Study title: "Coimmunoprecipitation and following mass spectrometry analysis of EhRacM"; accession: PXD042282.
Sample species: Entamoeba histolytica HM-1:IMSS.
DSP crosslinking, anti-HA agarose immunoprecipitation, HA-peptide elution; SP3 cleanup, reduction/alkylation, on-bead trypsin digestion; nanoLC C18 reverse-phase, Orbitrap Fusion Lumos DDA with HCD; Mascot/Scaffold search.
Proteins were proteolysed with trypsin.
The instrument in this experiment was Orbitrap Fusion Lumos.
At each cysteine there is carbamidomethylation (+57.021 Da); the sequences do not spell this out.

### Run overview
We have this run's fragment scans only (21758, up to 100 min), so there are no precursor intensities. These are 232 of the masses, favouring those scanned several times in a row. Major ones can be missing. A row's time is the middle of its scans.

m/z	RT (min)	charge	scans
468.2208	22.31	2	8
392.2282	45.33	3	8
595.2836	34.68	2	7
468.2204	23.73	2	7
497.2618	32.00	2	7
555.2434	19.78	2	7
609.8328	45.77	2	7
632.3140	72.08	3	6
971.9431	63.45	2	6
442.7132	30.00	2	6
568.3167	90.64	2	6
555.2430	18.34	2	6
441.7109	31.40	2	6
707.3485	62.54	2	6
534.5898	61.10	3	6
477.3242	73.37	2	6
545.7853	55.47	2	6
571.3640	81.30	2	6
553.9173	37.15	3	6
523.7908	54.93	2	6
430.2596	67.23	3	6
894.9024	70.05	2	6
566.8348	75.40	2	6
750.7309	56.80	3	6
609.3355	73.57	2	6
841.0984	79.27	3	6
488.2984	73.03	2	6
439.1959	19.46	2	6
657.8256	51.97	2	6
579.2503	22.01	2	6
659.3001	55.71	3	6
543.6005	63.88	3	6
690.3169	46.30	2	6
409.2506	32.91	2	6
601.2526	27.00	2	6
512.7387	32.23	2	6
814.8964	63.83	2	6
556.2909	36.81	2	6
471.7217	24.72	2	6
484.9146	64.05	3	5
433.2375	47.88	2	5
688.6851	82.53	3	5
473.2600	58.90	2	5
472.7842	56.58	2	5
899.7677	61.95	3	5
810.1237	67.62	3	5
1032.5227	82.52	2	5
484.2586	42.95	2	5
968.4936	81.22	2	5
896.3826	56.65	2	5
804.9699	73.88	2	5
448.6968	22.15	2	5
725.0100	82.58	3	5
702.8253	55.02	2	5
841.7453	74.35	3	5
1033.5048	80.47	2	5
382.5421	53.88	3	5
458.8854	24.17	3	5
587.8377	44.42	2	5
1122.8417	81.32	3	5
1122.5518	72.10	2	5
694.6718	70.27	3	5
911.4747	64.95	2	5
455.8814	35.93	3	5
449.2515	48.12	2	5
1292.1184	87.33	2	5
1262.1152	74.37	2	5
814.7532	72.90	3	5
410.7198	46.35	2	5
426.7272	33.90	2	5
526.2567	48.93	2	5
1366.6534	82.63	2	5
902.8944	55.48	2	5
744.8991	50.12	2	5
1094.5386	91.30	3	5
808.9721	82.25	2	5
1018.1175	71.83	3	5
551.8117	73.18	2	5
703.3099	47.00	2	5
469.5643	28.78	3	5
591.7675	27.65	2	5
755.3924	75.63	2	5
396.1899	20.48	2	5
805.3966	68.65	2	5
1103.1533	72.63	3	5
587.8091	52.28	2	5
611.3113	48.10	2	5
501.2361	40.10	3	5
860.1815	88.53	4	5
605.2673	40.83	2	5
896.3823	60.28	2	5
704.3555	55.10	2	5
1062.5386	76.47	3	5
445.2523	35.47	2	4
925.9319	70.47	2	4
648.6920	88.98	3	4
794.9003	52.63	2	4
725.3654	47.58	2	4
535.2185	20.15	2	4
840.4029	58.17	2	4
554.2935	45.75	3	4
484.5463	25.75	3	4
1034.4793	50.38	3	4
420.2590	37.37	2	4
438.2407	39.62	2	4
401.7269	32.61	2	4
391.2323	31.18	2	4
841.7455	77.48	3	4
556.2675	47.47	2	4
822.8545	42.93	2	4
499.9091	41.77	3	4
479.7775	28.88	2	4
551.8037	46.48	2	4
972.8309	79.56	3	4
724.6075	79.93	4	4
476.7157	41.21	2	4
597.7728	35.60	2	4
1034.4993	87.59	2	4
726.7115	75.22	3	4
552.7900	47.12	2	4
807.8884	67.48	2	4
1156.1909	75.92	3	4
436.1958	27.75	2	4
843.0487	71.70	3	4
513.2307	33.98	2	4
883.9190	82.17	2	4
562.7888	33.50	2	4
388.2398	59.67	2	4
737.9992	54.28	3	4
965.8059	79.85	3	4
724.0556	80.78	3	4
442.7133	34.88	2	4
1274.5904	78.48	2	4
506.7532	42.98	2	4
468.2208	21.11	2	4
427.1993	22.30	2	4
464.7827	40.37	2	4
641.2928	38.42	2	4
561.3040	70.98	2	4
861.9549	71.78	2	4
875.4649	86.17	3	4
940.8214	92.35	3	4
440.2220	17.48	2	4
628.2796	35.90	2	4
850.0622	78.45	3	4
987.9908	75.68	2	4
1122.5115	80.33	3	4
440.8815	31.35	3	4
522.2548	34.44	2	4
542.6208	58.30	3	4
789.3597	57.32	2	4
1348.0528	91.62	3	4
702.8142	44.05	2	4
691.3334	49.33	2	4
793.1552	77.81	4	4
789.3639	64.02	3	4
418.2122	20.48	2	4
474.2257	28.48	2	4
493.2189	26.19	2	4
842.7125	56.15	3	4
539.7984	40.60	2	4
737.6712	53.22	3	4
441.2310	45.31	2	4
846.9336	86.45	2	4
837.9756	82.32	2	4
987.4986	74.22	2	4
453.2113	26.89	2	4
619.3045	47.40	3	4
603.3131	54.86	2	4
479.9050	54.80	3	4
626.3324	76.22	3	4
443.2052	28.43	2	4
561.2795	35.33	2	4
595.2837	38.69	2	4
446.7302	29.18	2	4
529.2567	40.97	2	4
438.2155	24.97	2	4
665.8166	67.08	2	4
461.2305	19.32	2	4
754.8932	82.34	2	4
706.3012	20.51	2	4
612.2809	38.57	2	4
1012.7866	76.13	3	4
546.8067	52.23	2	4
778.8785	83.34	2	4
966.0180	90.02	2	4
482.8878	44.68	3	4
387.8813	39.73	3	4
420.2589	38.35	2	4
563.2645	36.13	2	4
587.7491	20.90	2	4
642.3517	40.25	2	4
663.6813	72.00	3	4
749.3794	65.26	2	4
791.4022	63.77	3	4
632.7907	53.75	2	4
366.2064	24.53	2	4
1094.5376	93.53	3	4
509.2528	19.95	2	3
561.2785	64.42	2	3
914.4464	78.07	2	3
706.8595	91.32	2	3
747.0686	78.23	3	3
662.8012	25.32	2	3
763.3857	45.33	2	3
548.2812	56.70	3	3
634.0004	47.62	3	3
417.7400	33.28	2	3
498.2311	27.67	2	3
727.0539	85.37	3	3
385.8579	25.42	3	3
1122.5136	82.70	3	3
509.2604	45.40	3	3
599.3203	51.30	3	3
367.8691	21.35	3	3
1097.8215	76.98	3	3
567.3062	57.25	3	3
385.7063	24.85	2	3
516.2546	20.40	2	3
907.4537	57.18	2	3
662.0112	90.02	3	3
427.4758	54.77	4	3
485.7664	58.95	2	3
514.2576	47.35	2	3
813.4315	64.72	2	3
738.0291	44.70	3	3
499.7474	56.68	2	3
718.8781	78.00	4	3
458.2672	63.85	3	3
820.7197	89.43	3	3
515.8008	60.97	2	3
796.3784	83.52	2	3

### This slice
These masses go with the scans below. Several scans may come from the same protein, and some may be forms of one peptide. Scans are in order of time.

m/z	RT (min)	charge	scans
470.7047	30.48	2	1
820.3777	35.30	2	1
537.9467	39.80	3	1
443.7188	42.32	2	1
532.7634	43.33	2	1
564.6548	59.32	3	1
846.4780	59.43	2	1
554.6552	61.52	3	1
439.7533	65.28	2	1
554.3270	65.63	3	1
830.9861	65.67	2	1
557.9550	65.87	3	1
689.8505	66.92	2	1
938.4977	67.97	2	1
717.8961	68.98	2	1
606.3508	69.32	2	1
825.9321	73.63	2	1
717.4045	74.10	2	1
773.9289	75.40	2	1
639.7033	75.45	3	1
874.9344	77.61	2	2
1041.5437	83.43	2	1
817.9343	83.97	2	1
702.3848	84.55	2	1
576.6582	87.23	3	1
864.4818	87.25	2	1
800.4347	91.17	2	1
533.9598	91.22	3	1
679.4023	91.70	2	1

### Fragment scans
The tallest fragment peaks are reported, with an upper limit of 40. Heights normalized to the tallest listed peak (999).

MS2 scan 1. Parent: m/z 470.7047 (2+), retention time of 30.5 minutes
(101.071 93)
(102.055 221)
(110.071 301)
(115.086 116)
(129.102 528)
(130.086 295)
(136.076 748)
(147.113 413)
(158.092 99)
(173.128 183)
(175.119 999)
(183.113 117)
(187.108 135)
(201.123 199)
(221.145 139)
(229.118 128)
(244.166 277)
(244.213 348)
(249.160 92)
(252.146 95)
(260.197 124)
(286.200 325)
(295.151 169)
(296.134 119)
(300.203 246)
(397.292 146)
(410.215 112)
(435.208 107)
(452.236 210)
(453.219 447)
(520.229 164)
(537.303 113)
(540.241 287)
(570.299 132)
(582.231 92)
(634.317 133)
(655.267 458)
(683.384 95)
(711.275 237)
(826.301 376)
Proposed sequence: GDIDSYDR
Probability correct: 0.75
Source protein: Prefoldin, alpha subunit (EHI_063340, C4LXT1), if the peptide is right
What each peak is:
- 136.076: imm(Y)
- 158.092: y1-NH3
- 175.119: y1
- 540.241: y4
- 655.267: y5

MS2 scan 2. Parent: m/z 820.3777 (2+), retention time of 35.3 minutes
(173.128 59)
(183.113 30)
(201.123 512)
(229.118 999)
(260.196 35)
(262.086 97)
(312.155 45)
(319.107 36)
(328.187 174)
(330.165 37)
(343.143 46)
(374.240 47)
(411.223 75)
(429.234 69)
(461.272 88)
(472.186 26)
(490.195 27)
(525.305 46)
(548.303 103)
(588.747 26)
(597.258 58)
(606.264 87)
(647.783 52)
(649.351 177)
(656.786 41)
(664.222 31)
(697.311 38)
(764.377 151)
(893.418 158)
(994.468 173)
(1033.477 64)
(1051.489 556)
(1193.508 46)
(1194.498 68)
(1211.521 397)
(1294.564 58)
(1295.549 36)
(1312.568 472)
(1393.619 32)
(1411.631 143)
Proposed sequence: VEVTCGTEDTSSNIK
Probability correct: 0.99
Source protein: MRH domain-containing protein (EHI_096320, C4LWE5)
What each peak is:
- 201.123: a2
- 229.118: b2
- 260.196: y2
- 262.086: internal TC
- 312.155: internal EVT-H2O
- 319.107: internal TCG
- 328.187: b3
- 330.165: internal EVT
- 374.240: y3
- 411.223: b4-H2O
- 429.234: b4
- 461.272: y4
- 490.195: internal EVTC
- 548.303: y5
- 597.258: y11-H2O++
- 606.264: y11++
- 647.783: y12-H2O++
- 649.351: y6
- 656.786: y12++
- 697.311: y13-H2O++
- 764.377: y7
- 893.418: y8
- 994.468: y9
- 1033.477: y10-H2O
- 1051.489: y10
- 1193.508: y11-H2O
- 1194.498: y11-NH3
- 1211.521: y11
- 1294.564: y12-H2O
- 1295.549: y12-NH3
- 1312.568: y12
- 1393.619: y13-H2O
- 1411.631: y13

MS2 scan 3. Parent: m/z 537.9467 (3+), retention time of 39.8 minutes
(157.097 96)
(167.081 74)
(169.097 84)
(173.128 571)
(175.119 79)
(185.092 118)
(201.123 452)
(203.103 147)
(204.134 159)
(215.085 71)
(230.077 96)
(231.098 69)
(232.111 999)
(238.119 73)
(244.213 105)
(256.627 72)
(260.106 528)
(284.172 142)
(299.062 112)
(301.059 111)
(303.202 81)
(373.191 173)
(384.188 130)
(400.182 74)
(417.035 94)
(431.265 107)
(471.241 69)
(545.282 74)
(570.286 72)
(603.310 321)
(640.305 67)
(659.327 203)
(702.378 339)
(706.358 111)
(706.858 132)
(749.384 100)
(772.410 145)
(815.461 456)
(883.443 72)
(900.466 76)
Proposed sequence: VTPSAQQQLNNFHK
Probability correct: 0.90
Source protein: WD domain containing protein (EHI_148480, C4LT18)
What each peak is:
- 173.128: a2
- 201.123: b2
- 284.172: y2
- 384.188: internal PSAQ
- 471.241: y12+++
- 545.282: y4
- 570.286: y9-NH3++
- 640.305: internal PSAQQQ
- 659.327: y5
- 706.358: y12++
- 706.858: y12++ isotope
- 772.410: y6
- 883.443: y7-NH3
- 900.466: y7
Probably co-isolated: CVIVGDGAVGK [z=2] - y2 204.134, b2 260.106, y3 303.202, b3 373.191, y7 603.310, y8 702.378, y9 815.461

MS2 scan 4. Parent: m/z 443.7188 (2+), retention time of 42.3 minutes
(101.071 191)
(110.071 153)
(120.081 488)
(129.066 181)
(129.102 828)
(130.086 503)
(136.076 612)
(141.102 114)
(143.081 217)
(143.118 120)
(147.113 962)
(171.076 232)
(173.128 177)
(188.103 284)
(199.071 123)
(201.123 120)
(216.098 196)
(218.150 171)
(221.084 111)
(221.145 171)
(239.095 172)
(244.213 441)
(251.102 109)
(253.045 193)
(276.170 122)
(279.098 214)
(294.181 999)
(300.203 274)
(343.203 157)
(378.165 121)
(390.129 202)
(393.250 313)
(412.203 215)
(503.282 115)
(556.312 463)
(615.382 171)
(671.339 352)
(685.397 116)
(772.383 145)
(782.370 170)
Proposed sequence: NTDYVFK
Probability correct: 0.99
Source protein: MRH domain-containing protein (EHI_096320, C4LWE5)
What each peak is:
- 120.081: imm(F)
- 129.102: y1-H2O
- 130.086: y1-NH3
- 136.076: imm(Y)
- 147.113: y1
- 188.103: a2
- 199.071: b2-NH3
- 216.098: b2
- 251.102: internal DY-CO
- 276.170: y2-H2O
- 279.098: internal DY
- 294.181: y2
- 378.165: internal DYV
- 393.250: y3
- 556.312: y4
- 671.339: y5
- 772.383: y6

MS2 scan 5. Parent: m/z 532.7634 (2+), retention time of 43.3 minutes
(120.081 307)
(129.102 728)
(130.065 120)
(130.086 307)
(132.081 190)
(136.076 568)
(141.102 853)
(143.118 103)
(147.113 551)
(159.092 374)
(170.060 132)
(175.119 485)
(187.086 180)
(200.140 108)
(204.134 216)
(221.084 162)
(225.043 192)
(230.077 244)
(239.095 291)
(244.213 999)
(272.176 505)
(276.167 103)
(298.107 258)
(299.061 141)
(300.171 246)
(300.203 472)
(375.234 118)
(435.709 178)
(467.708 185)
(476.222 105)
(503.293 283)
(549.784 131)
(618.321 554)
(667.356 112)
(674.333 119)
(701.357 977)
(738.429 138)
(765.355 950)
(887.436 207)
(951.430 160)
Proposed sequence: LWM[Oxidation]DQVTR
Probability correct: 0.99
Source protein: Aldose reductase, putative (EHI_178670, C4LUT1)
What each peak is:
- 159.092: imm(W)
- 175.119: y1
- 272.176: a2
- 276.167: y2
- 300.171: b2
- 375.234: y3
- 467.708: y7-NH3++
- 476.222: y7++
- 503.293: y4
- 618.321: y5
- 701.357: y6-CH4SO
- 765.355: y6
- 887.436: y7-CH4SO
- 951.430: y7

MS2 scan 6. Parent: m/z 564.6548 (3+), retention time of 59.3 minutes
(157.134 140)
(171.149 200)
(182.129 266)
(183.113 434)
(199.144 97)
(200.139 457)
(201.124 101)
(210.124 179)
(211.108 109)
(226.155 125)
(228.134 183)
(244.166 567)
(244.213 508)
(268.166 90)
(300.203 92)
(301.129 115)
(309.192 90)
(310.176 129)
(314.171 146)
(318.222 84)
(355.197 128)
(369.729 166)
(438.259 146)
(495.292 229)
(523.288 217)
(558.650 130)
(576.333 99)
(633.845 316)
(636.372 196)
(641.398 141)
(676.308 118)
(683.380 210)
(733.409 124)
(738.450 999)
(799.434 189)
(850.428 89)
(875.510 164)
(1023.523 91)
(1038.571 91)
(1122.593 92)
Proposed sequence: QVVVDIYHPGIVQPK
Probability correct: 0.99
Source protein: 40S ribosomal protein S24, putative (EHI_078300, C4M549)
What each peak is:
- 171.149: internal VV-CO
- 199.144: internal VV
- 200.139: a2
- 210.124: b2-H2O
- 211.108: b2-NH3
- 226.155: y2-H2O
- 228.134: b2
- 244.166: y2
- 268.166: internal PGI
- 301.129: internal YH
- 309.192: b3-H2O
- 310.176: b3-NH3
- 314.171: internal VVD
- 355.197: y3-NH3
- 369.729: y7++
- 438.259: y8++
- 495.292: internal PGIVQ
- 523.288: b5-H2O
- 558.650: precursor-H2O+++
- 576.333: y10++
- 633.845: y11++
- 636.372: b6-H2O
- 641.398: y6
- 683.380: y12++
- 738.450: y7
- 799.434: b7-H2O
- 875.510: y8
- 1038.571: y9

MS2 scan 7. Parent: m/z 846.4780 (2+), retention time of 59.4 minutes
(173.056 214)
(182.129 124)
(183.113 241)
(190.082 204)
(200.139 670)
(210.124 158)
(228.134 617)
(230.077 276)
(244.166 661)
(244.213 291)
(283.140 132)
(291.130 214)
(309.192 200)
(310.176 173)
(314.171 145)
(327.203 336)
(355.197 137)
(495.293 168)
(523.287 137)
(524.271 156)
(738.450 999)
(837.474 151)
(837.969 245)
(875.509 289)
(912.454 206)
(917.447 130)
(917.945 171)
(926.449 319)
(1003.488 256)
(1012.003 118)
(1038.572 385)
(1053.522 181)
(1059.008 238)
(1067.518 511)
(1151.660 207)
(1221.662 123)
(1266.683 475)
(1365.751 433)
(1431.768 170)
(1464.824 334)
The same neutral mass as scan 6, at another charge and at about the same time. Recurring here: that scan's b2, y2, y7, y8 and y9.
Proposed sequence: QVVVDIYHPGIVQPK
Probability correct: 0.99
Source protein: 40S ribosomal protein S24, putative (EHI_078300, C4M549)
What each peak is:
- 200.139: a2
- 210.124: b2-H2O
- 228.134: b2
- 244.166: y2
- 309.192: b3-H2O
- 310.176: b3-NH3
- 314.171: internal VVD
- 327.203: b3
- 355.197: y3-NH3
- 495.293: internal PGIVQ
- 523.287: b5-H2O
- 524.271: b5-NH3
- 738.450: y7
- 837.474: precursor-H2O++
- 837.969: precursor-NH3++
- 875.509: y8
- 1038.572: y9
- 1151.660: y10
- 1221.662: b11
- 1266.683: y11
- 1365.751: y12
- 1431.768: b13-NH3
- 1464.824: y13

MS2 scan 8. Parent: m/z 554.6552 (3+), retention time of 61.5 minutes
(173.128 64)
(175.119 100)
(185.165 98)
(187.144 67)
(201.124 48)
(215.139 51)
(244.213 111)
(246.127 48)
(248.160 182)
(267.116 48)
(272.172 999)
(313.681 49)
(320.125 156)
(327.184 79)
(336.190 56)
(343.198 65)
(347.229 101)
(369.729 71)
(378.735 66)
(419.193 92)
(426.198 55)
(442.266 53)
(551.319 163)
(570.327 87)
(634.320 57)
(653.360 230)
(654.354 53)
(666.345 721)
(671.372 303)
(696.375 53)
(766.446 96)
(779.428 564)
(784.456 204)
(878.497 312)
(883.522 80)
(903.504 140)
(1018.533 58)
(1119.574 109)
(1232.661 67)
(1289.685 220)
Proposed sequence: VKDVQTIVLN[Deamidated]GFVTK
Probability correct: 0.99
Source protein: 40S ribosomal protein S24, putative (EHI_078300, C4M549)
What each peak is:
- 173.128: internal VT-CO
- 187.144: internal TI-CO
- 201.124: internal VT
- 215.139: internal TI
- 248.160: y2
- 320.125: internal N[Deamidated]GF
- 327.184: b6-H2O++
- 336.190: b6++
- 343.198: b3
- 347.229: y3
- 419.193: internal N[Deamidated]GFV
- 442.266: b4
- 551.319: y5
- 570.327: b5
- 653.360: b6-H2O
- 666.345: y6
- 671.372: b6
- 766.446: b7-H2O
- 779.428: y7
- 784.456: b7
- 878.497: y8
- 883.522: b8

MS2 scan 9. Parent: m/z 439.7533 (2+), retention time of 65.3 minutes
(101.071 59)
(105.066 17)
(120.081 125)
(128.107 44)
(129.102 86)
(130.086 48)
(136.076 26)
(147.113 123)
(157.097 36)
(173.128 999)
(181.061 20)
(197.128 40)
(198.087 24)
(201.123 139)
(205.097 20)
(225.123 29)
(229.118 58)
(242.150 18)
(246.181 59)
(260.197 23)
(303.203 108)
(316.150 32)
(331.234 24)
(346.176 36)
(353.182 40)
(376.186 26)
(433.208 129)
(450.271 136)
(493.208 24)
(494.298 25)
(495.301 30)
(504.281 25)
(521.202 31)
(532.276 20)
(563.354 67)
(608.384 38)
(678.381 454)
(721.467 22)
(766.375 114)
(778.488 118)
Proposed sequence: SIDIFGVK
Probability correct: 0.99
Source protein: WD domain containing protein (EHI_148480, C4LT18)
What each peak is:
- 120.081: imm(F)
- 129.102: y1-H2O
- 130.086: y1-NH3
- 147.113: y1
- 157.097: internal GV
- 173.128: a2
- 201.123: b2
- 205.097: internal FG
- 229.118: internal ID
- 246.181: y2
- 303.203: y3
- 316.150: b3
- 376.186: internal DIF
- 433.208: internal DIFG
- 450.271: y4
- 563.354: y5
- 678.381: y6

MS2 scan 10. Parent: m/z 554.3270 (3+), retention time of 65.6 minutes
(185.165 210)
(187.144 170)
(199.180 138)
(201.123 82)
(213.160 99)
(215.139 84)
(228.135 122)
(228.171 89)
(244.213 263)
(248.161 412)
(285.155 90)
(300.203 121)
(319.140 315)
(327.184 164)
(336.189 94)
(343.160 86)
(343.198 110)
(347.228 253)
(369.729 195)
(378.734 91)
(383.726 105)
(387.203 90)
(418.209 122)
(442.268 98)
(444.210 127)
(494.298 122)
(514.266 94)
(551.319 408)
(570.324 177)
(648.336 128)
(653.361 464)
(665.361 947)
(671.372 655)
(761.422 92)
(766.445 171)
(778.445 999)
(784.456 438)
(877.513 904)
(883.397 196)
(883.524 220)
Compared with scan 8, the neutral mass is about 0.98 Da lighter. Recurring here: scan 8's b5, b6, b6++, b7, b8, y2, y3 and y5. Shifted by that mass: that scan's y6 to 665.361, y7 to 778.445, y8 to 877.513.
Proposed sequence: VKDVQTIVLNGFVTK
Probability correct: 0.99
Source protein: 40S ribosomal protein S24, putative (EHI_078300, C4M549)
What each peak is:
- 185.165: internal IV-CO
- 187.144: internal TI-CO
- 201.123: internal VT
- 213.160: internal IV
- 215.139: internal TI
- 228.135: internal VQ
- 228.171: b2
- 248.161: y2
- 285.155: internal LNG
- 319.140: internal NGF
- 327.184: b6-H2O++
- 336.189: b6++
- 343.160: internal DVQ
- 343.198: b3
- 347.228: y3
- 383.726: b7-H2O++
- 418.209: internal NGFV
- 442.268: b4
- 444.210: internal DVQT
- 494.298: y4
- 551.319: y5
- 570.324: b5
- 648.336: y6-NH3
- 653.361: b6-H2O
- 665.361: y6
- 671.372: b6
- 761.422: y7-NH3
- 766.445: b7-H2O
- 778.445: y7
- 784.456: b7
- 877.513: y8
- 883.524: b8

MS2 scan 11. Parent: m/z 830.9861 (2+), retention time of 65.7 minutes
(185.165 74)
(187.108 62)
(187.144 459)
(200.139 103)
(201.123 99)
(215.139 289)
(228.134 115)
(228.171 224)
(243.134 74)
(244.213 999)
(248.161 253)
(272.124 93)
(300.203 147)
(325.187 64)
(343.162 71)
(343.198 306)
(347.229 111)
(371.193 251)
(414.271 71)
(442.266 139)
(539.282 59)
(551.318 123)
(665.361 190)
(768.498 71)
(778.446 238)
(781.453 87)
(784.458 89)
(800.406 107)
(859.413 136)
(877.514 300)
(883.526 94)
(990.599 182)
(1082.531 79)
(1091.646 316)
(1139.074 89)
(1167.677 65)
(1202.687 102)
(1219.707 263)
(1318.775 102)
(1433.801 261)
The same neutral mass as scan 10, at another charge and at about the same time. Recurring here: that scan's b7, b8, y2, y3, y5, y6, y7 and y8.
Proposed sequence: VKDVQTIVLNGFVTK
Probability correct: 0.99
Source protein: 40S ribosomal protein S24, putative (EHI_078300, C4M549)
What each peak is:
- 187.144: internal TI-CO
- 200.139: internal VQ-CO
- 201.123: internal VT
- 215.139: internal TI
- 228.134: internal VQ
- 228.171: b2
- 248.161: y2
- 325.187: b3-H2O
- 343.162: internal DVQ
- 343.198: b3
- 347.229: y3
- 414.271: a4
- 442.266: b4
- 551.318: y5
- 665.361: y6
- 778.446: y7
- 781.453: y14++
- 784.458: b7
- 877.514: y8
- 883.526: b8
- 990.599: y9
- 1091.646: y10
- 1167.677: b11
- 1202.687: y11-NH3
- 1219.707: y11
- 1318.775: y12
- 1433.801: y13

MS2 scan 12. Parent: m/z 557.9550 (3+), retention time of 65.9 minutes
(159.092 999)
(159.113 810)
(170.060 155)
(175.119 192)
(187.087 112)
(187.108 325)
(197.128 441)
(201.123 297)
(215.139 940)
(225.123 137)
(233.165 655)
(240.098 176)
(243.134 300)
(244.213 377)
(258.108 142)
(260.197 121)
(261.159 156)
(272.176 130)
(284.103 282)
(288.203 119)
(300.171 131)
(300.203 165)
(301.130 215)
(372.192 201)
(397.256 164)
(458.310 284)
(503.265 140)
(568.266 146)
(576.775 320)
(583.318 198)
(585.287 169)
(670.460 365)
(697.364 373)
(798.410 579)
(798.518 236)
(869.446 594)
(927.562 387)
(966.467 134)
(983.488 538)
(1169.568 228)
Proposed sequence: ELFIWNATNGEHIK
Probability correct: 0.99
Source protein: WD domain containing protein (EHI_148480, C4LT18)
What each peak is:
- 159.092: imm(W)
- 215.139: a2
- 225.123: b2-H2O
- 233.165: internal LF-CO
- 243.134: b2
- 260.197: y2
- 261.159: internal LF
- 272.176: internal IW-CO
- 300.171: internal IW
- 301.130: internal WN
- 372.192: b3-H2O
- 397.256: y3
- 576.775: y10-NH3++
- 583.318: y5
- 585.287: y10++
- 697.364: y6
- 798.410: y7
- 869.446: y8
- 966.467: y9-NH3
- 983.488: y9
- 1169.568: y10

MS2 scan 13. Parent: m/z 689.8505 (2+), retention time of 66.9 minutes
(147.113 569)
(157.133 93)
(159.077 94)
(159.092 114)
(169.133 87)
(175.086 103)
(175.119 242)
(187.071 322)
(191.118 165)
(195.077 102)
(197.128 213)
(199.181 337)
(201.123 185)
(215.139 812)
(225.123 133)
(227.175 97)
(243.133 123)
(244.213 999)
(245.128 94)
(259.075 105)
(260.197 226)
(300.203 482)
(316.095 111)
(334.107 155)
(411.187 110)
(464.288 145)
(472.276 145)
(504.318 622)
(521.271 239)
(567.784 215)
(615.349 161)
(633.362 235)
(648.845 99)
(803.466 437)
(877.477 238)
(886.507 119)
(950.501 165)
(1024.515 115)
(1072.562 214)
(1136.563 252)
Proposed sequence: EIGEM[Oxidation]GIEPFLK
Probability correct: 0.99
Source protein: Aldose reductase, putative (EHI_178670, C4LUT1)
What each peak is:
- 147.113: y1
- 159.077: internal GE-CO
- 187.071: internal GE
- 215.139: a2
- 225.123: b2-H2O
- 243.133: b2
- 245.128: internal PF
- 260.197: y2
- 316.095: internal GEM[Oxidation]-H2O
- 334.107: internal GEM[Oxidation]
- 411.187: b4-H2O
- 504.318: y4
- 615.349: y5-H2O
- 633.362: y5
- 803.466: y7
- 886.507: y8-CH4SO
- 950.501: y8
- 1072.562: y10-CH4SO
- 1136.563: y10

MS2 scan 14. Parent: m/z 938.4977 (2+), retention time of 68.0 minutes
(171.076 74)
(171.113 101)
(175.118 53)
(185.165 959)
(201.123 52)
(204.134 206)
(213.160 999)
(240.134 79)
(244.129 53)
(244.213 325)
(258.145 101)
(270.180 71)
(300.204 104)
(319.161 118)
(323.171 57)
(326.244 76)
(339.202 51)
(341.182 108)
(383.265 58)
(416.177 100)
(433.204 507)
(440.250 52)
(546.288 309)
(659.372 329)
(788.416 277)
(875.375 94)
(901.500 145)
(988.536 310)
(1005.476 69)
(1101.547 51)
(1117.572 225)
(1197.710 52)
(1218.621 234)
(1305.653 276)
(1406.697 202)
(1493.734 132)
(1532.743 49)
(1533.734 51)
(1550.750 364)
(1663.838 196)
Proposed sequence: IVLGSTSTESLELINDGK
Probability correct: 0.99
Source protein: MRH domain-containing protein (EHI_096320, C4LWE5)
What each peak is:
- 171.113: internal LG
- 185.165: a2
- 201.123: internal SL
- 204.134: y2
- 213.160: b2
- 240.134: internal LGS-H2O
- 258.145: internal LGS
- 270.180: internal VLG
- 319.161: y3
- 326.244: b3
- 383.265: b4
- 416.177: y4-NH3
- 433.204: y4
- 546.288: y5
- 659.372: y6
- 788.416: y7
- 901.500: y8
- 988.536: y9
- 1117.572: y10
- 1218.621: y11
- 1305.653: y12
- 1406.697: y13
- 1493.734: y14
- 1532.743: y15-H2O
- 1533.734: y15-NH3
- 1550.750: y15
- 1663.838: y16

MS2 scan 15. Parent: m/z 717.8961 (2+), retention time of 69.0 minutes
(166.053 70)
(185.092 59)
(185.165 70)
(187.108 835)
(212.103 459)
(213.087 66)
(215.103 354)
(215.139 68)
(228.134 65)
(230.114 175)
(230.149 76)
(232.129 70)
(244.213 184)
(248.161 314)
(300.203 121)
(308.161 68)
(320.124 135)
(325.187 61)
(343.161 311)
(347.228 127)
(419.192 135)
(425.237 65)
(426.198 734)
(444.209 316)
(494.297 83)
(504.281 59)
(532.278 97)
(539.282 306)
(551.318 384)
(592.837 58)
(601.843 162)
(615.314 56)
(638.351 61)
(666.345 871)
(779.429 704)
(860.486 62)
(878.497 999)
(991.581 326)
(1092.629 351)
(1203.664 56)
Relative to scan 8, the neutral mass is about 227.17 Da lighter. The peaks in common include scan 8's y2, y3, y5, y6, y7 and y8. Moved by the same mass: that scan's b4 to 215.103 (b2 here), b5 to 343.161 (b3 here), b6 to 444.209 (b4 here).
Proposed sequence: DVQTIVLN[Deamidated]GFVTK
Probability correct: 0.99
Source protein: 40S ribosomal protein S24, putative (EHI_078300, C4M549)
What each peak is:
- 187.108: a2
- 212.103: internal QT-H2O
- 215.103: b2
- 215.139: internal TI
- 228.134: internal VQ
- 230.114: internal QT
- 230.149: y2-H2O
- 248.161: y2
- 320.124: internal N[Deamidated]GF
- 343.161: b3
- 347.228: y3
- 419.192: internal N[Deamidated]GFV
- 426.198: b4-H2O
- 444.209: b4
- 494.297: y4
- 539.282: b5-H2O
- 551.318: y5
- 601.843: y11-H2O++
- 638.351: b6-H2O
- 666.345: y6
- 779.429: y7
- 860.486: y8-H2O
- 878.497: y8
- 991.581: y9
- 1092.629: y10
- 1203.664: y11-NH3

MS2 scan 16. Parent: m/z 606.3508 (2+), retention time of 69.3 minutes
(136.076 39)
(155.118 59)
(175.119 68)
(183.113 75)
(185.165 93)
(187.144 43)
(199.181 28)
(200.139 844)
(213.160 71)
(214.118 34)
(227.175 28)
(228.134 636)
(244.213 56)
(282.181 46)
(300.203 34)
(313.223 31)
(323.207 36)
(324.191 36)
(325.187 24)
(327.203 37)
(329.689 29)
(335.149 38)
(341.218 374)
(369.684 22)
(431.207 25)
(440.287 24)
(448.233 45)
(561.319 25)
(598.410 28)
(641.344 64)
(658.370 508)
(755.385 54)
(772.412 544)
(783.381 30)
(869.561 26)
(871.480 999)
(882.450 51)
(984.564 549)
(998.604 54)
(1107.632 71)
Proposed sequence: NLIVNPLLCR
Probability correct: 0.99
Source protein: 40S ribosomal protein S24, putative (EHI_078300, C4M549)
What each peak is:
- 175.119: y1
- 185.165: internal IV-CO
- 199.181: internal LI-CO
- 200.139: a2
- 213.160: internal IV
- 214.118: internal VN
- 227.175: internal LI
- 228.134: b2
- 313.223: a3
- 323.207: b3-H2O
- 324.191: b3-NH3
- 325.187: internal NPL
- 327.203: internal IVN
- 329.689: y5++
- 335.149: y2
- 341.218: b3
- 431.207: y3-NH3
- 440.287: b4
- 448.233: y3
- 561.319: y4
- 641.344: y5-NH3
- 658.370: y5
- 755.385: y6-NH3
- 772.412: y6
- 871.480: y7
- 984.564: y8

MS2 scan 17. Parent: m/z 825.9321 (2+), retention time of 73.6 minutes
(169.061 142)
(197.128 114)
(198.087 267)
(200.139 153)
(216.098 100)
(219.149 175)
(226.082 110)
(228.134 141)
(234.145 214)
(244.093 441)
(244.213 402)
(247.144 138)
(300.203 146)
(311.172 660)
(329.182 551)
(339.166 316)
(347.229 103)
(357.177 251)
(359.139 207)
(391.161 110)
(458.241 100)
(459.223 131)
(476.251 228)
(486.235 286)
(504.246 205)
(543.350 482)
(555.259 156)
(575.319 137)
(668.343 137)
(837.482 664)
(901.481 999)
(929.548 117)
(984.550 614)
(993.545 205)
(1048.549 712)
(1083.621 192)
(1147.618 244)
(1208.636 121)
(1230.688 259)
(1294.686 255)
Proposed sequence: EGGIFVFPNM[Oxidation]PVISK
Probability correct: 0.99
Source protein: WD domain containing protein (EHI_148480, C4LT18)
What each peak is:
- 169.061: b2-H2O
- 197.128: internal PV
- 216.098: a3
- 219.149: internal FV-CO
- 226.082: b3-H2O
- 228.134: internal GGI
- 234.145: y2
- 244.093: b3
- 247.144: internal FV
- 329.182: a4
- 339.166: b4-H2O
- 347.229: y3
- 357.177: b4
- 359.139: internal PNM[Oxidation]
- 458.241: internal VFPN
- 476.251: a5
- 486.235: b5-H2O
- 504.246: b5
- 543.350: y5
- 555.259: internal PNM[Oxidation]PV
- 668.343: internal PNM[Oxidation]PVI
- 837.482: y8-CH4SO
- 901.481: y8
- 984.550: y9-CH4SO
- 1048.549: y9
- 1083.621: y10-CH4SO
- 1147.618: y10
- 1230.688: y11-CH4SO
- 1294.686: y11

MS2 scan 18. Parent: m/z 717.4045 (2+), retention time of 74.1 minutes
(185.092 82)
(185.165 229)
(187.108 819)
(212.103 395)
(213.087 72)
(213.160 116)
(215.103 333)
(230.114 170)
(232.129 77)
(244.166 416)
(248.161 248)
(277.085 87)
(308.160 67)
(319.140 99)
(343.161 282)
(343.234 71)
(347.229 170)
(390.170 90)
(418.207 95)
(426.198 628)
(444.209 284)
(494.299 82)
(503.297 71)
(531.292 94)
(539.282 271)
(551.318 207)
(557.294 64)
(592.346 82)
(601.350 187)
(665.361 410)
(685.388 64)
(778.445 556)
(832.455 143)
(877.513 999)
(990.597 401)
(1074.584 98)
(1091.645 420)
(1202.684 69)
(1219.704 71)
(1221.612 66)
Compared with scan 15, this peptide measures about 0.98 Da lighter. Recurring here: scan 15's b2, b3, b4, y2, y3, y4 and y5. Shifted by that mass: that scan's y6 to 665.361, y7 to 778.445, y8 to 877.513, y9 to 990.597, y10 to 1091.645.
Proposed sequence: DVQTIVLNGFVTK
Probability correct: 0.99
Source protein: 40S ribosomal protein S24, putative (EHI_078300, C4M549)
What each peak is:
- 187.108: a2
- 212.103: internal QT-H2O
- 215.103: b2
- 230.114: internal QT
- 248.161: y2
- 319.140: internal NGF
- 343.161: b3
- 347.229: y3
- 418.207: internal NGFV
- 426.198: b4-H2O
- 444.209: b4
- 494.299: y4
- 539.282: b5-H2O
- 551.318: y5
- 557.294: b5
- 601.350: y11-H2O++
- 665.361: y6
- 778.445: y7
- 877.513: y8
- 990.597: y9
- 1091.645: y10
- 1202.684: y11-NH3
- 1219.704: y11
Probably co-isolated: IVM[Oxidation]ELFNDIVPK [z=2] - b2 213.160, y2 244.166, y3 343.234, y6 685.388, y7 832.455, y9 1074.584, y10 1221.612

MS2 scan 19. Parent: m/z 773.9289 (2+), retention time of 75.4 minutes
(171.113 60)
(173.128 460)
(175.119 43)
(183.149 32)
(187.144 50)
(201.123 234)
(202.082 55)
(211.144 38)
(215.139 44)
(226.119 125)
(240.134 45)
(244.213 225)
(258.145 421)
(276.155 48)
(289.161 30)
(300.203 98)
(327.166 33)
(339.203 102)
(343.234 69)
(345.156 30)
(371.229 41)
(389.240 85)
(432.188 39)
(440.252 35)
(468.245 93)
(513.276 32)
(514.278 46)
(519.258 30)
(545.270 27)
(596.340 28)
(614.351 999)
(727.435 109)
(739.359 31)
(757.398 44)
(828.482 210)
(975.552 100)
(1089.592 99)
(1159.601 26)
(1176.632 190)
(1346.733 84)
Proposed sequence: SIGLSNFTIPQIEK
Probability correct: 0.99
Source protein: Aldose reductase, putative (EHI_178670, C4LUT1)
What each peak is:
- 171.113: internal IG
- 173.128: a2
- 183.149: internal IP-CO
- 187.144: internal TI-CO
- 201.123: b2
- 202.082: internal SN
- 211.144: internal IP
- 215.139: internal TI
- 226.119: internal PQ
- 240.134: b3-H2O
- 258.145: b3
- 276.155: y2
- 339.203: internal IPQ
- 343.234: a4
- 371.229: b4
- 389.240: y3
- 440.252: b5-H2O
- 468.245: internal PQIE
- 596.340: y5-H2O
- 614.351: y5
- 727.435: y6
- 828.482: y7
- 975.552: y8
- 1089.592: y9
- 1159.601: y10-NH3
- 1176.632: y10
- 1346.733: y12

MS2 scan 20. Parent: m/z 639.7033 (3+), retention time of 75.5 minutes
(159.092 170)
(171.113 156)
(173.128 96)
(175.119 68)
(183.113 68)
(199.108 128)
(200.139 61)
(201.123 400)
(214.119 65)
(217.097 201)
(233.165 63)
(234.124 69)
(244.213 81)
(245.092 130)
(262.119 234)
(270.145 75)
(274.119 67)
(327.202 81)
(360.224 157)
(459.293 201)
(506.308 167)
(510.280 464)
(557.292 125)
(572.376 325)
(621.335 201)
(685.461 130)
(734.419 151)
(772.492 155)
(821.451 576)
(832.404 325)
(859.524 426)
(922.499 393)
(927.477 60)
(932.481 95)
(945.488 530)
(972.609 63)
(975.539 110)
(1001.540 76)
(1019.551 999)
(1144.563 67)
Proposed sequence: TSSLKEDALISSIIVNVK
Probability correct: 0.90
Source protein: WD domain containing protein (EHI_148480, C4LT18)
What each peak is:
- 327.202: internal IVN
- 360.224: y3
- 459.293: y4
- 572.376: y5
- 685.461: y6
- 772.492: y7
- 832.404: b8
- 859.524: y8
- 927.477: b9-H2O
- 945.488: b9
- 972.609: y9

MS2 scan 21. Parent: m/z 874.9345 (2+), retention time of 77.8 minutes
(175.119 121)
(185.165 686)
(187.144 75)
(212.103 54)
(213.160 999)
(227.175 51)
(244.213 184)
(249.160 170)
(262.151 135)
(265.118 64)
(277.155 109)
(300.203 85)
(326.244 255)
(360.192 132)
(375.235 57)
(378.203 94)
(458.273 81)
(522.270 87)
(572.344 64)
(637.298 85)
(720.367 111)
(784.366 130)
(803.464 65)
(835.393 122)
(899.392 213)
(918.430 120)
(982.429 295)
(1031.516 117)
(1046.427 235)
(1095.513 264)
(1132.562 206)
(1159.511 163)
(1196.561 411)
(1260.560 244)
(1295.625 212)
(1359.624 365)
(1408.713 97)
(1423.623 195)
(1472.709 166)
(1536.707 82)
Proposed sequence: VIIYTLM[Oxidation]DFDM[Oxidation]ISR
Probability correct: 0.99
Source protein: WD domain containing protein (EHI_148480, C4LT18)
What each peak is:
- 175.119: y1
- 185.165: a2
- 213.160: b2
- 227.175: internal II
- 249.160: internal IY-CO
- 262.151: y2
- 265.118: internal YT
- 277.155: internal IY
- 326.244: b3
- 360.192: internal IYT-H2O
- 375.235: y3
- 378.203: internal IYT
- 458.273: y4-CH4SO
- 522.270: y4
- 572.344: b5-H2O
- 637.298: y5
- 720.367: y6-CH4SO
- 784.366: y6
- 835.393: y7-CH4SO
- 899.392: y7
- 982.429: y8-CH4SO
- 1046.427: y8
- 1095.513: y9-CH4SO
- 1159.511: y9
- 1196.561: y10-CH4SO
- 1260.560: y10
- 1359.624: y11-CH4SO
- 1423.623: y11
- 1472.709: y12-CH4SO
- 1536.707: y12

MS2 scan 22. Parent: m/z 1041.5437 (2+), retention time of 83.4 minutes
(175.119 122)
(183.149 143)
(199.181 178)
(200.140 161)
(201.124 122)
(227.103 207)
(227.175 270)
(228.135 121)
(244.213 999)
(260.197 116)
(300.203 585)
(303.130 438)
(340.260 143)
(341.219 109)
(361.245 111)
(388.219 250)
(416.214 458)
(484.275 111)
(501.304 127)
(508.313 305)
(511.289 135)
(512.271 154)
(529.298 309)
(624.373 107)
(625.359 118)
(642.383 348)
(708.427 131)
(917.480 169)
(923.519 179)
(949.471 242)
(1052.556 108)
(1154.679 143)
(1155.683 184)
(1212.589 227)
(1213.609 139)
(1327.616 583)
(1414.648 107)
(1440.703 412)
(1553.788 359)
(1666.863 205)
Proposed sequence: TSNILLIDCEGSASIFTLK
Probability correct: 0.99
Source protein: WD domain containing protein (EHI_148480, C4LT18)
What each peak is:
- 199.181: internal IL-CO
- 200.140: internal NI-CO
- 201.124: internal SI
- 227.175: internal IL
- 228.135: internal NI
- 260.197: y2
- 303.130: b3
- 340.260: internal ILL
- 341.219: internal NIL
- 361.245: y3
- 388.219: a4
- 416.214: b4
- 501.304: a5
- 508.313: y4
- 511.289: b5-H2O
- 512.271: b5-NH3
- 529.298: b5
- 624.373: b6-H2O
- 625.359: b6-NH3
- 642.383: b6
- 708.427: y6
- 923.519: y9
- 1052.556: y10
- 1212.589: y11
- 1327.616: y12
- 1440.703: y13
- 1553.788: y14
- 1666.863: y15

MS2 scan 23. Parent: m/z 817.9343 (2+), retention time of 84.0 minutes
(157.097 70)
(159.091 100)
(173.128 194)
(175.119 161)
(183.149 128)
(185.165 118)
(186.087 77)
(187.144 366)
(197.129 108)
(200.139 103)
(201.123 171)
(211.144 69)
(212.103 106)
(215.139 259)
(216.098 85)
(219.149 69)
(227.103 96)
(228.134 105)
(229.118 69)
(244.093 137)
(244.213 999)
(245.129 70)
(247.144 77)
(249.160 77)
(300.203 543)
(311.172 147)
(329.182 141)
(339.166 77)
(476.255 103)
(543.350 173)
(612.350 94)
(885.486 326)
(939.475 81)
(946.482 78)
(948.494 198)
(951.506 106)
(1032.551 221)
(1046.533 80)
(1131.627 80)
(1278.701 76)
Compared with scan 17, this peptide measures about 16.00 Da lighter. Shared peaks include scan 17's b3 and y5. Shifted by that mass: scan 17's y8 to 885.486, y9 to 1032.551, y10 to 1131.627, y11 to 1278.701.
Proposed sequence: EGGIFVFPNMPVISK
Probability correct: 0.90
Source protein: WD domain containing protein (EHI_148480, C4LT18)
What each peak is:
- 216.098: a3
- 244.093: b3
- 339.166: b4-H2O
- 543.350: y5
- 885.486: y8
- 1032.551: y9
- 1131.627: y10
- 1278.701: y11

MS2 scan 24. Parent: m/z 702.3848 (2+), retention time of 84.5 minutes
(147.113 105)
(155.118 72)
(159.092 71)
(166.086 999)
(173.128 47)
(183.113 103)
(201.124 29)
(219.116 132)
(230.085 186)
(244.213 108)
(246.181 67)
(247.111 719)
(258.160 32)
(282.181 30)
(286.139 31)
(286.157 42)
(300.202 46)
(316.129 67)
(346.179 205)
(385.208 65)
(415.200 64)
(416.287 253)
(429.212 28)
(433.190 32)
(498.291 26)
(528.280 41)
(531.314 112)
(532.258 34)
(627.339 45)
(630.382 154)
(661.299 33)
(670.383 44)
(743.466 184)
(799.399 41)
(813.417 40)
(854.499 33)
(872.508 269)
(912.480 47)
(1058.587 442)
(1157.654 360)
Proposed sequence: VM[Oxidation]VWEIVDGLVK
Probability correct: 0.99
Source protein: WD domain containing protein (EHI_148480, C4LT18)
What each peak is:
- 147.113: y1
- 159.092: imm(W)
- 183.113: b2-CH4SO
- 219.116: a2
- 246.181: y2
- 247.111: b2
- 258.160: internal VW-CO
- 282.181: b3-CH4SO
- 286.139: internal DGL
- 286.157: internal VW
- 316.129: internal WE
- 346.179: b3
- 385.208: internal IVDG
- 415.200: internal VWE
- 416.287: y4
- 429.212: internal WEI
- 433.190: internal M[Oxidation]VW
- 528.280: internal VWEI
- 531.314: y5
- 532.258: b4
- 630.382: y6
- 661.299: b5
- 670.383: precursor-CH4SO++
- 743.466: y7
- 854.499: y8-H2O
- 872.508: y8
- 1058.587: y9
- 1157.654: y10

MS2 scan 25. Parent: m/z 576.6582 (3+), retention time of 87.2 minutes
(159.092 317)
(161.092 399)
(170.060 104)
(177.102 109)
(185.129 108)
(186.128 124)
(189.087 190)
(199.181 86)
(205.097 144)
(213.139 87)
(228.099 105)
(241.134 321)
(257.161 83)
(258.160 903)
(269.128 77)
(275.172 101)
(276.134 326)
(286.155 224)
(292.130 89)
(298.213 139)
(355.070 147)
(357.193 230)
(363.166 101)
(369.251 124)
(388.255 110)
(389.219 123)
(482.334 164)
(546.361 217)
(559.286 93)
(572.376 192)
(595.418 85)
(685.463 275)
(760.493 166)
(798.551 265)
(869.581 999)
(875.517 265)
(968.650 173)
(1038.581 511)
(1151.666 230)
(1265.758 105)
Proposed sequence: TSGFALIYDTLSALKK
Probability correct: 0.90
Source protein: 40S ribosomal protein S24, putative (EHI_078300, C4M549)
What each peak is:
- 161.092: a2
- 189.087: b2
- 228.099: b3-H2O
- 276.134: internal GFA
- 292.130: internal SGF
- 298.213: internal ALI
- 363.166: internal SGFA
- 389.219: internal GFAL
- 546.361: y5
- 559.286: b6-H2O
- 760.493: y7
- 875.517: y8
- 1038.581: y9
- 1151.666: y10

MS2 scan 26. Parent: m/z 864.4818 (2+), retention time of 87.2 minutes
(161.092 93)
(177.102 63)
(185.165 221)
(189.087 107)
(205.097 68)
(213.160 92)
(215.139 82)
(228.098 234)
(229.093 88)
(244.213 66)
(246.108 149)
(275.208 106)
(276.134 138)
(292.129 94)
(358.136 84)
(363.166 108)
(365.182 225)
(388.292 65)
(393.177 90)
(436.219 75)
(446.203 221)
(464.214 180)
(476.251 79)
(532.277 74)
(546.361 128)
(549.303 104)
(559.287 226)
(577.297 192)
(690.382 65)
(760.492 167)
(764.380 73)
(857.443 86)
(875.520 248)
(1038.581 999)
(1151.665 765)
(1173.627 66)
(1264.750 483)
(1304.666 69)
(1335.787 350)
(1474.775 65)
Same neutral mass as scan 25, at another charge and at about the same time. The peaks in common include that scan's b2, y5, y7, y8, y9 and y10.
Proposed sequence: TSGFALIYDTLSALKK
Probability correct: 0.99
Source protein: 40S ribosomal protein S24, putative (EHI_078300, C4M549)
What each peak is:
- 161.092: a2
- 177.102: internal GF-CO
- 189.087: b2
- 205.097: internal GF
- 215.139: internal TL
- 228.098: b3-H2O
- 246.108: b3
- 275.208: y2
- 276.134: internal GFA
- 292.129: internal SGF
- 363.166: internal SGFA
- 365.182: a4
- 388.292: y3
- 393.177: b4
- 436.219: a5
- 446.203: b5-H2O
- 464.214: b5
- 546.361: y5
- 549.303: a6
- 559.287: b6-H2O
- 577.297: b6
- 690.382: b7
- 760.492: y7
- 875.520: y8
- 1038.581: y9
- 1151.665: y10
- 1264.750: y11
- 1335.787: y12

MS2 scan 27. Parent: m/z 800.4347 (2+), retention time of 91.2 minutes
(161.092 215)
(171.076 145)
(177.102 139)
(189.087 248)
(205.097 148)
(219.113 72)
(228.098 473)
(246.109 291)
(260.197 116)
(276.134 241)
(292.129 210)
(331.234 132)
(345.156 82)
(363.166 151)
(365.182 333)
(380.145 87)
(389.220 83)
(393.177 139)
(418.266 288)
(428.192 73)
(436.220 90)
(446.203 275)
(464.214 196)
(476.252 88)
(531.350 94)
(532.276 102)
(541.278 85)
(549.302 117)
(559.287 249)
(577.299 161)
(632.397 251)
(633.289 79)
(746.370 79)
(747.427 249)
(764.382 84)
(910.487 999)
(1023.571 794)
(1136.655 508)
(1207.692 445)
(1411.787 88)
Relative to scan 26, the neutral mass is about 128.09 Da lighter. Recurring here: scan 26's b2, b3, b4, b5 and b6. Moved by the same mass: scan 26's y3 to 260.197 (y2 here), y5 to 418.266 (y4 here), y7 to 632.397 (y6 here), y8 to 747.427 (y7 here), y9 to 910.487 (y8 here).
Proposed sequence: TSGFALIYDTLSALK
Probability correct: 0.99
Source protein: 40S ribosomal protein S24, putative (EHI_078300, C4M549)
What each peak is:
- 161.092: a2
- 171.076: b2-H2O
- 177.102: internal GF-CO
- 189.087: b2
- 205.097: internal GF
- 219.113: internal FA
- 228.098: b3-H2O
- 246.109: b3
- 260.197: y2
- 276.134: internal GFA
- 292.129: internal SGF
- 331.234: y3
- 363.166: internal SGFA
- 365.182: a4
- 380.145: internal YDT
- 389.220: internal GFAL
- 393.177: b4
- 418.266: y4
- 436.220: a5
- 446.203: b5-H2O
- 464.214: b5
- 531.350: y5
- 549.302: a6
- 559.287: b6-H2O
- 577.299: b6
- 632.397: y6
- 747.427: y7
- 910.487: y8
- 1023.571: y9
- 1136.655: y10
- 1207.692: y11
- 1411.787: y13

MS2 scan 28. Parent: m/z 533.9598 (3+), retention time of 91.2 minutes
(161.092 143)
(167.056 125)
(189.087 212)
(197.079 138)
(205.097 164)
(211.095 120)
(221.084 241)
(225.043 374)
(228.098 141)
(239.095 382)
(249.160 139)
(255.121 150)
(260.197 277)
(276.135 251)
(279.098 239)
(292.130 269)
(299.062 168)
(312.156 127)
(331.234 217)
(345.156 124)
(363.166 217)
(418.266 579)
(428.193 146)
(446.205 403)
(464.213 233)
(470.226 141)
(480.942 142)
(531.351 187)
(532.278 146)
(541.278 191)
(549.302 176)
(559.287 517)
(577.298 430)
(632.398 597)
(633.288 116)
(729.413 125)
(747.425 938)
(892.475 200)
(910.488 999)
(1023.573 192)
The same neutral mass as scan 27, in a different charge state and at about the same time. Shared peaks include scan 27's y2, y3, y4, y5, y6, y7, y8 and y9.
Proposed sequence: TSGFALIYDTLSALK
Probability correct: 0.99
Source protein: 40S ribosomal protein S24, putative (EHI_078300, C4M549)
What each peak is:
- 161.092: a2
- 189.087: b2
- 205.097: internal GF
- 228.098: b3-H2O
- 260.197: y2
- 276.135: internal GFA
- 279.098: internal YD
- 292.130: internal SGF
- 331.234: y3
- 363.166: internal SGFA
- 418.266: y4
- 446.205: b5-H2O
- 464.213: b5
- 531.351: y5
- 549.302: a6
- 559.287: b6-H2O
- 577.298: b6
- 632.398: y6
- 729.413: y7-H2O
- 747.425: y7
- 892.475: y8-H2O
- 910.488: y8
- 1023.573: y9

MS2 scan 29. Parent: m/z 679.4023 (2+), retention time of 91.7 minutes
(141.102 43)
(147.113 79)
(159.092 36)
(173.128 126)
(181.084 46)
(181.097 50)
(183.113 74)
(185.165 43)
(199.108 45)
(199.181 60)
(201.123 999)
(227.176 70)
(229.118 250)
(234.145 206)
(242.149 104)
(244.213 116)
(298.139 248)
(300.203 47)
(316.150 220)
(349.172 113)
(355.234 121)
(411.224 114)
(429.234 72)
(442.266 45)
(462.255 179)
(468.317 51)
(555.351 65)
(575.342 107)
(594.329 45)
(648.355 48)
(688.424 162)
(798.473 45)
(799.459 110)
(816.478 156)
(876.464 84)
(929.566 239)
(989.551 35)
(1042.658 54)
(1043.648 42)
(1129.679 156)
Proposed sequence: DISLLQLILDSK
Probability correct: 0.99
Source protein: Importin alpha, putative (EHI_025350, C4M322)
What each peak is:
- 147.113: y1
- 199.181: internal LL-CO
- 201.123: a2
- 227.176: internal LL
- 229.118: b2
- 234.145: y2
- 242.149: internal LQ
- 298.139: b3-H2O
- 316.150: b3
- 349.172: y3
- 355.234: internal LLQ
- 411.224: b4-H2O
- 429.234: b4
- 442.266: internal SLLQ
- 462.255: y4
- 468.317: internal LLQL
- 575.342: y5
- 688.424: y6
- 798.473: y7-H2O
- 799.459: y7-NH3
- 816.478: y7
- 929.566: y8
- 1042.658: y9
- 1129.679: y10

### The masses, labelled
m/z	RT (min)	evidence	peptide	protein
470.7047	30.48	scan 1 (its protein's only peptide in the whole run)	GDIDSYDR (uncertain)	Prefoldin, alpha subunit (C4LXT1), if the peptide is right (rests on one peptide)
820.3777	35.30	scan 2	VEVTCGTEDTSSNIK	MRH domain-containing protein (C4LWE5)
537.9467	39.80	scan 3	VTPSAQQQLNNFHK	WD domain containing protein (C4LT18)
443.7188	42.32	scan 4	NTDYVFK	MRH domain-containing protein (C4LWE5)
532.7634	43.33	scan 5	LWM[Oxidation]DQVTR	Aldose reductase, putative (C4LUT1)
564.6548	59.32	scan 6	QVVVDIYHPGIVQPK	40S ribosomal protein S24, putative (C4M549)
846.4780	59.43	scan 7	QVVVDIYHPGIVQPK	40S ribosomal protein S24, putative (C4M549)
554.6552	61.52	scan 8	VKDVQTIVLN[Deamidated]GFVTK	40S ribosomal protein S24, putative (C4M549)
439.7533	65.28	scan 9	SIDIFGVK	WD domain containing protein (C4LT18)
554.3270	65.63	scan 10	VKDVQTIVLNGFVTK	40S ribosomal protein S24, putative (C4M549)
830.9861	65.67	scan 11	VKDVQTIVLNGFVTK	40S ribosomal protein S24, putative (C4M549)
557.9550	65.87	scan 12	ELFIWNATNGEHIK	WD domain containing protein (C4LT18)
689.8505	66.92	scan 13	EIGEM[Oxidation]GIEPFLK	Aldose reductase, putative (C4LUT1)
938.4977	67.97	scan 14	IVLGSTSTESLELINDGK	MRH domain-containing protein (C4LWE5)
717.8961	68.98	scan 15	DVQTIVLN[Deamidated]GFVTK	40S ribosomal protein S24, putative (C4M549)
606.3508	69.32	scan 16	NLIVNPLLCR	40S ribosomal protein S24, putative (C4M549)
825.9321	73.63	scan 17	EGGIFVFPNM[Oxidation]PVISK	WD domain containing protein (C4LT18)
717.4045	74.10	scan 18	DVQTIVLNGFVTK	40S ribosomal protein S24, putative (C4M549)
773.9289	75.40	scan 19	SIGLSNFTIPQIEK	Aldose reductase, putative (C4LUT1)
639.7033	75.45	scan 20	TSSLKEDALISSIIVNVK	WD domain containing protein (C4LT18)
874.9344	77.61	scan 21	VIIYTLM[Oxidation]DFDM[Oxidation]ISR	WD domain containing protein (C4LT18)
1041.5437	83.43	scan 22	TSNILLIDCEGSASIFTLK	WD domain containing protein (C4LT18)
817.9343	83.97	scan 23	EGGIFVFPNMPVISK	WD domain containing protein (C4LT18)
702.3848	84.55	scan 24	VM[Oxidation]VWEIVDGLVK	WD domain containing protein (C4LT18)
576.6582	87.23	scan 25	TSGFALIYDTLSALKK	40S ribosomal protein S24, putative (C4M549)
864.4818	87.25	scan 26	TSGFALIYDTLSALKK	40S ribosomal protein S24, putative (C4M549)
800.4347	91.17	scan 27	TSGFALIYDTLSALK	40S ribosomal protein S24, putative (C4M549)
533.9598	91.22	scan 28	TSGFALIYDTLSALK	40S ribosomal protein S24, putative (C4M549)
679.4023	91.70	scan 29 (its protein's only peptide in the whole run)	DISLLQLILDSK	Importin alpha, putative (C4M322) (rests on one peptide)

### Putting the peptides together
- Scans 2, 4 and 14: 3 peptides of MRH domain-containing protein (EHI_096320, C4LWE5). These scans cover residues 26-32, 73-90 and 108-122 of its 219 residues.
- Scans 3, 9, 12, 17, 20, 21, 22, 23 and 24: 8 peptides of WD domain containing protein (EHI_148480, C4LT18). These scans cover residues 55-68, 92-103, 136-149, 237-254, 267-280, 308-322, 324-331 and 351-369 of its 370 residues.
- Scans 5, 13 and 19: 3 peptides of Aldose reductase, putative (EHI_178670, C4LUT1). These scans cover residues 55-66, 79-86 and 150-163 of its 307 residues.
- Scans 6, 7, 8, 10, 11, 15, 16, 18, 25, 26, 27 and 28: 6 peptides of 40S ribosomal protein S24, putative (EHI_078300, C4M549). These scans cover residues 14-23, 25-39, 53-67 and 73-88 of its 140 residues.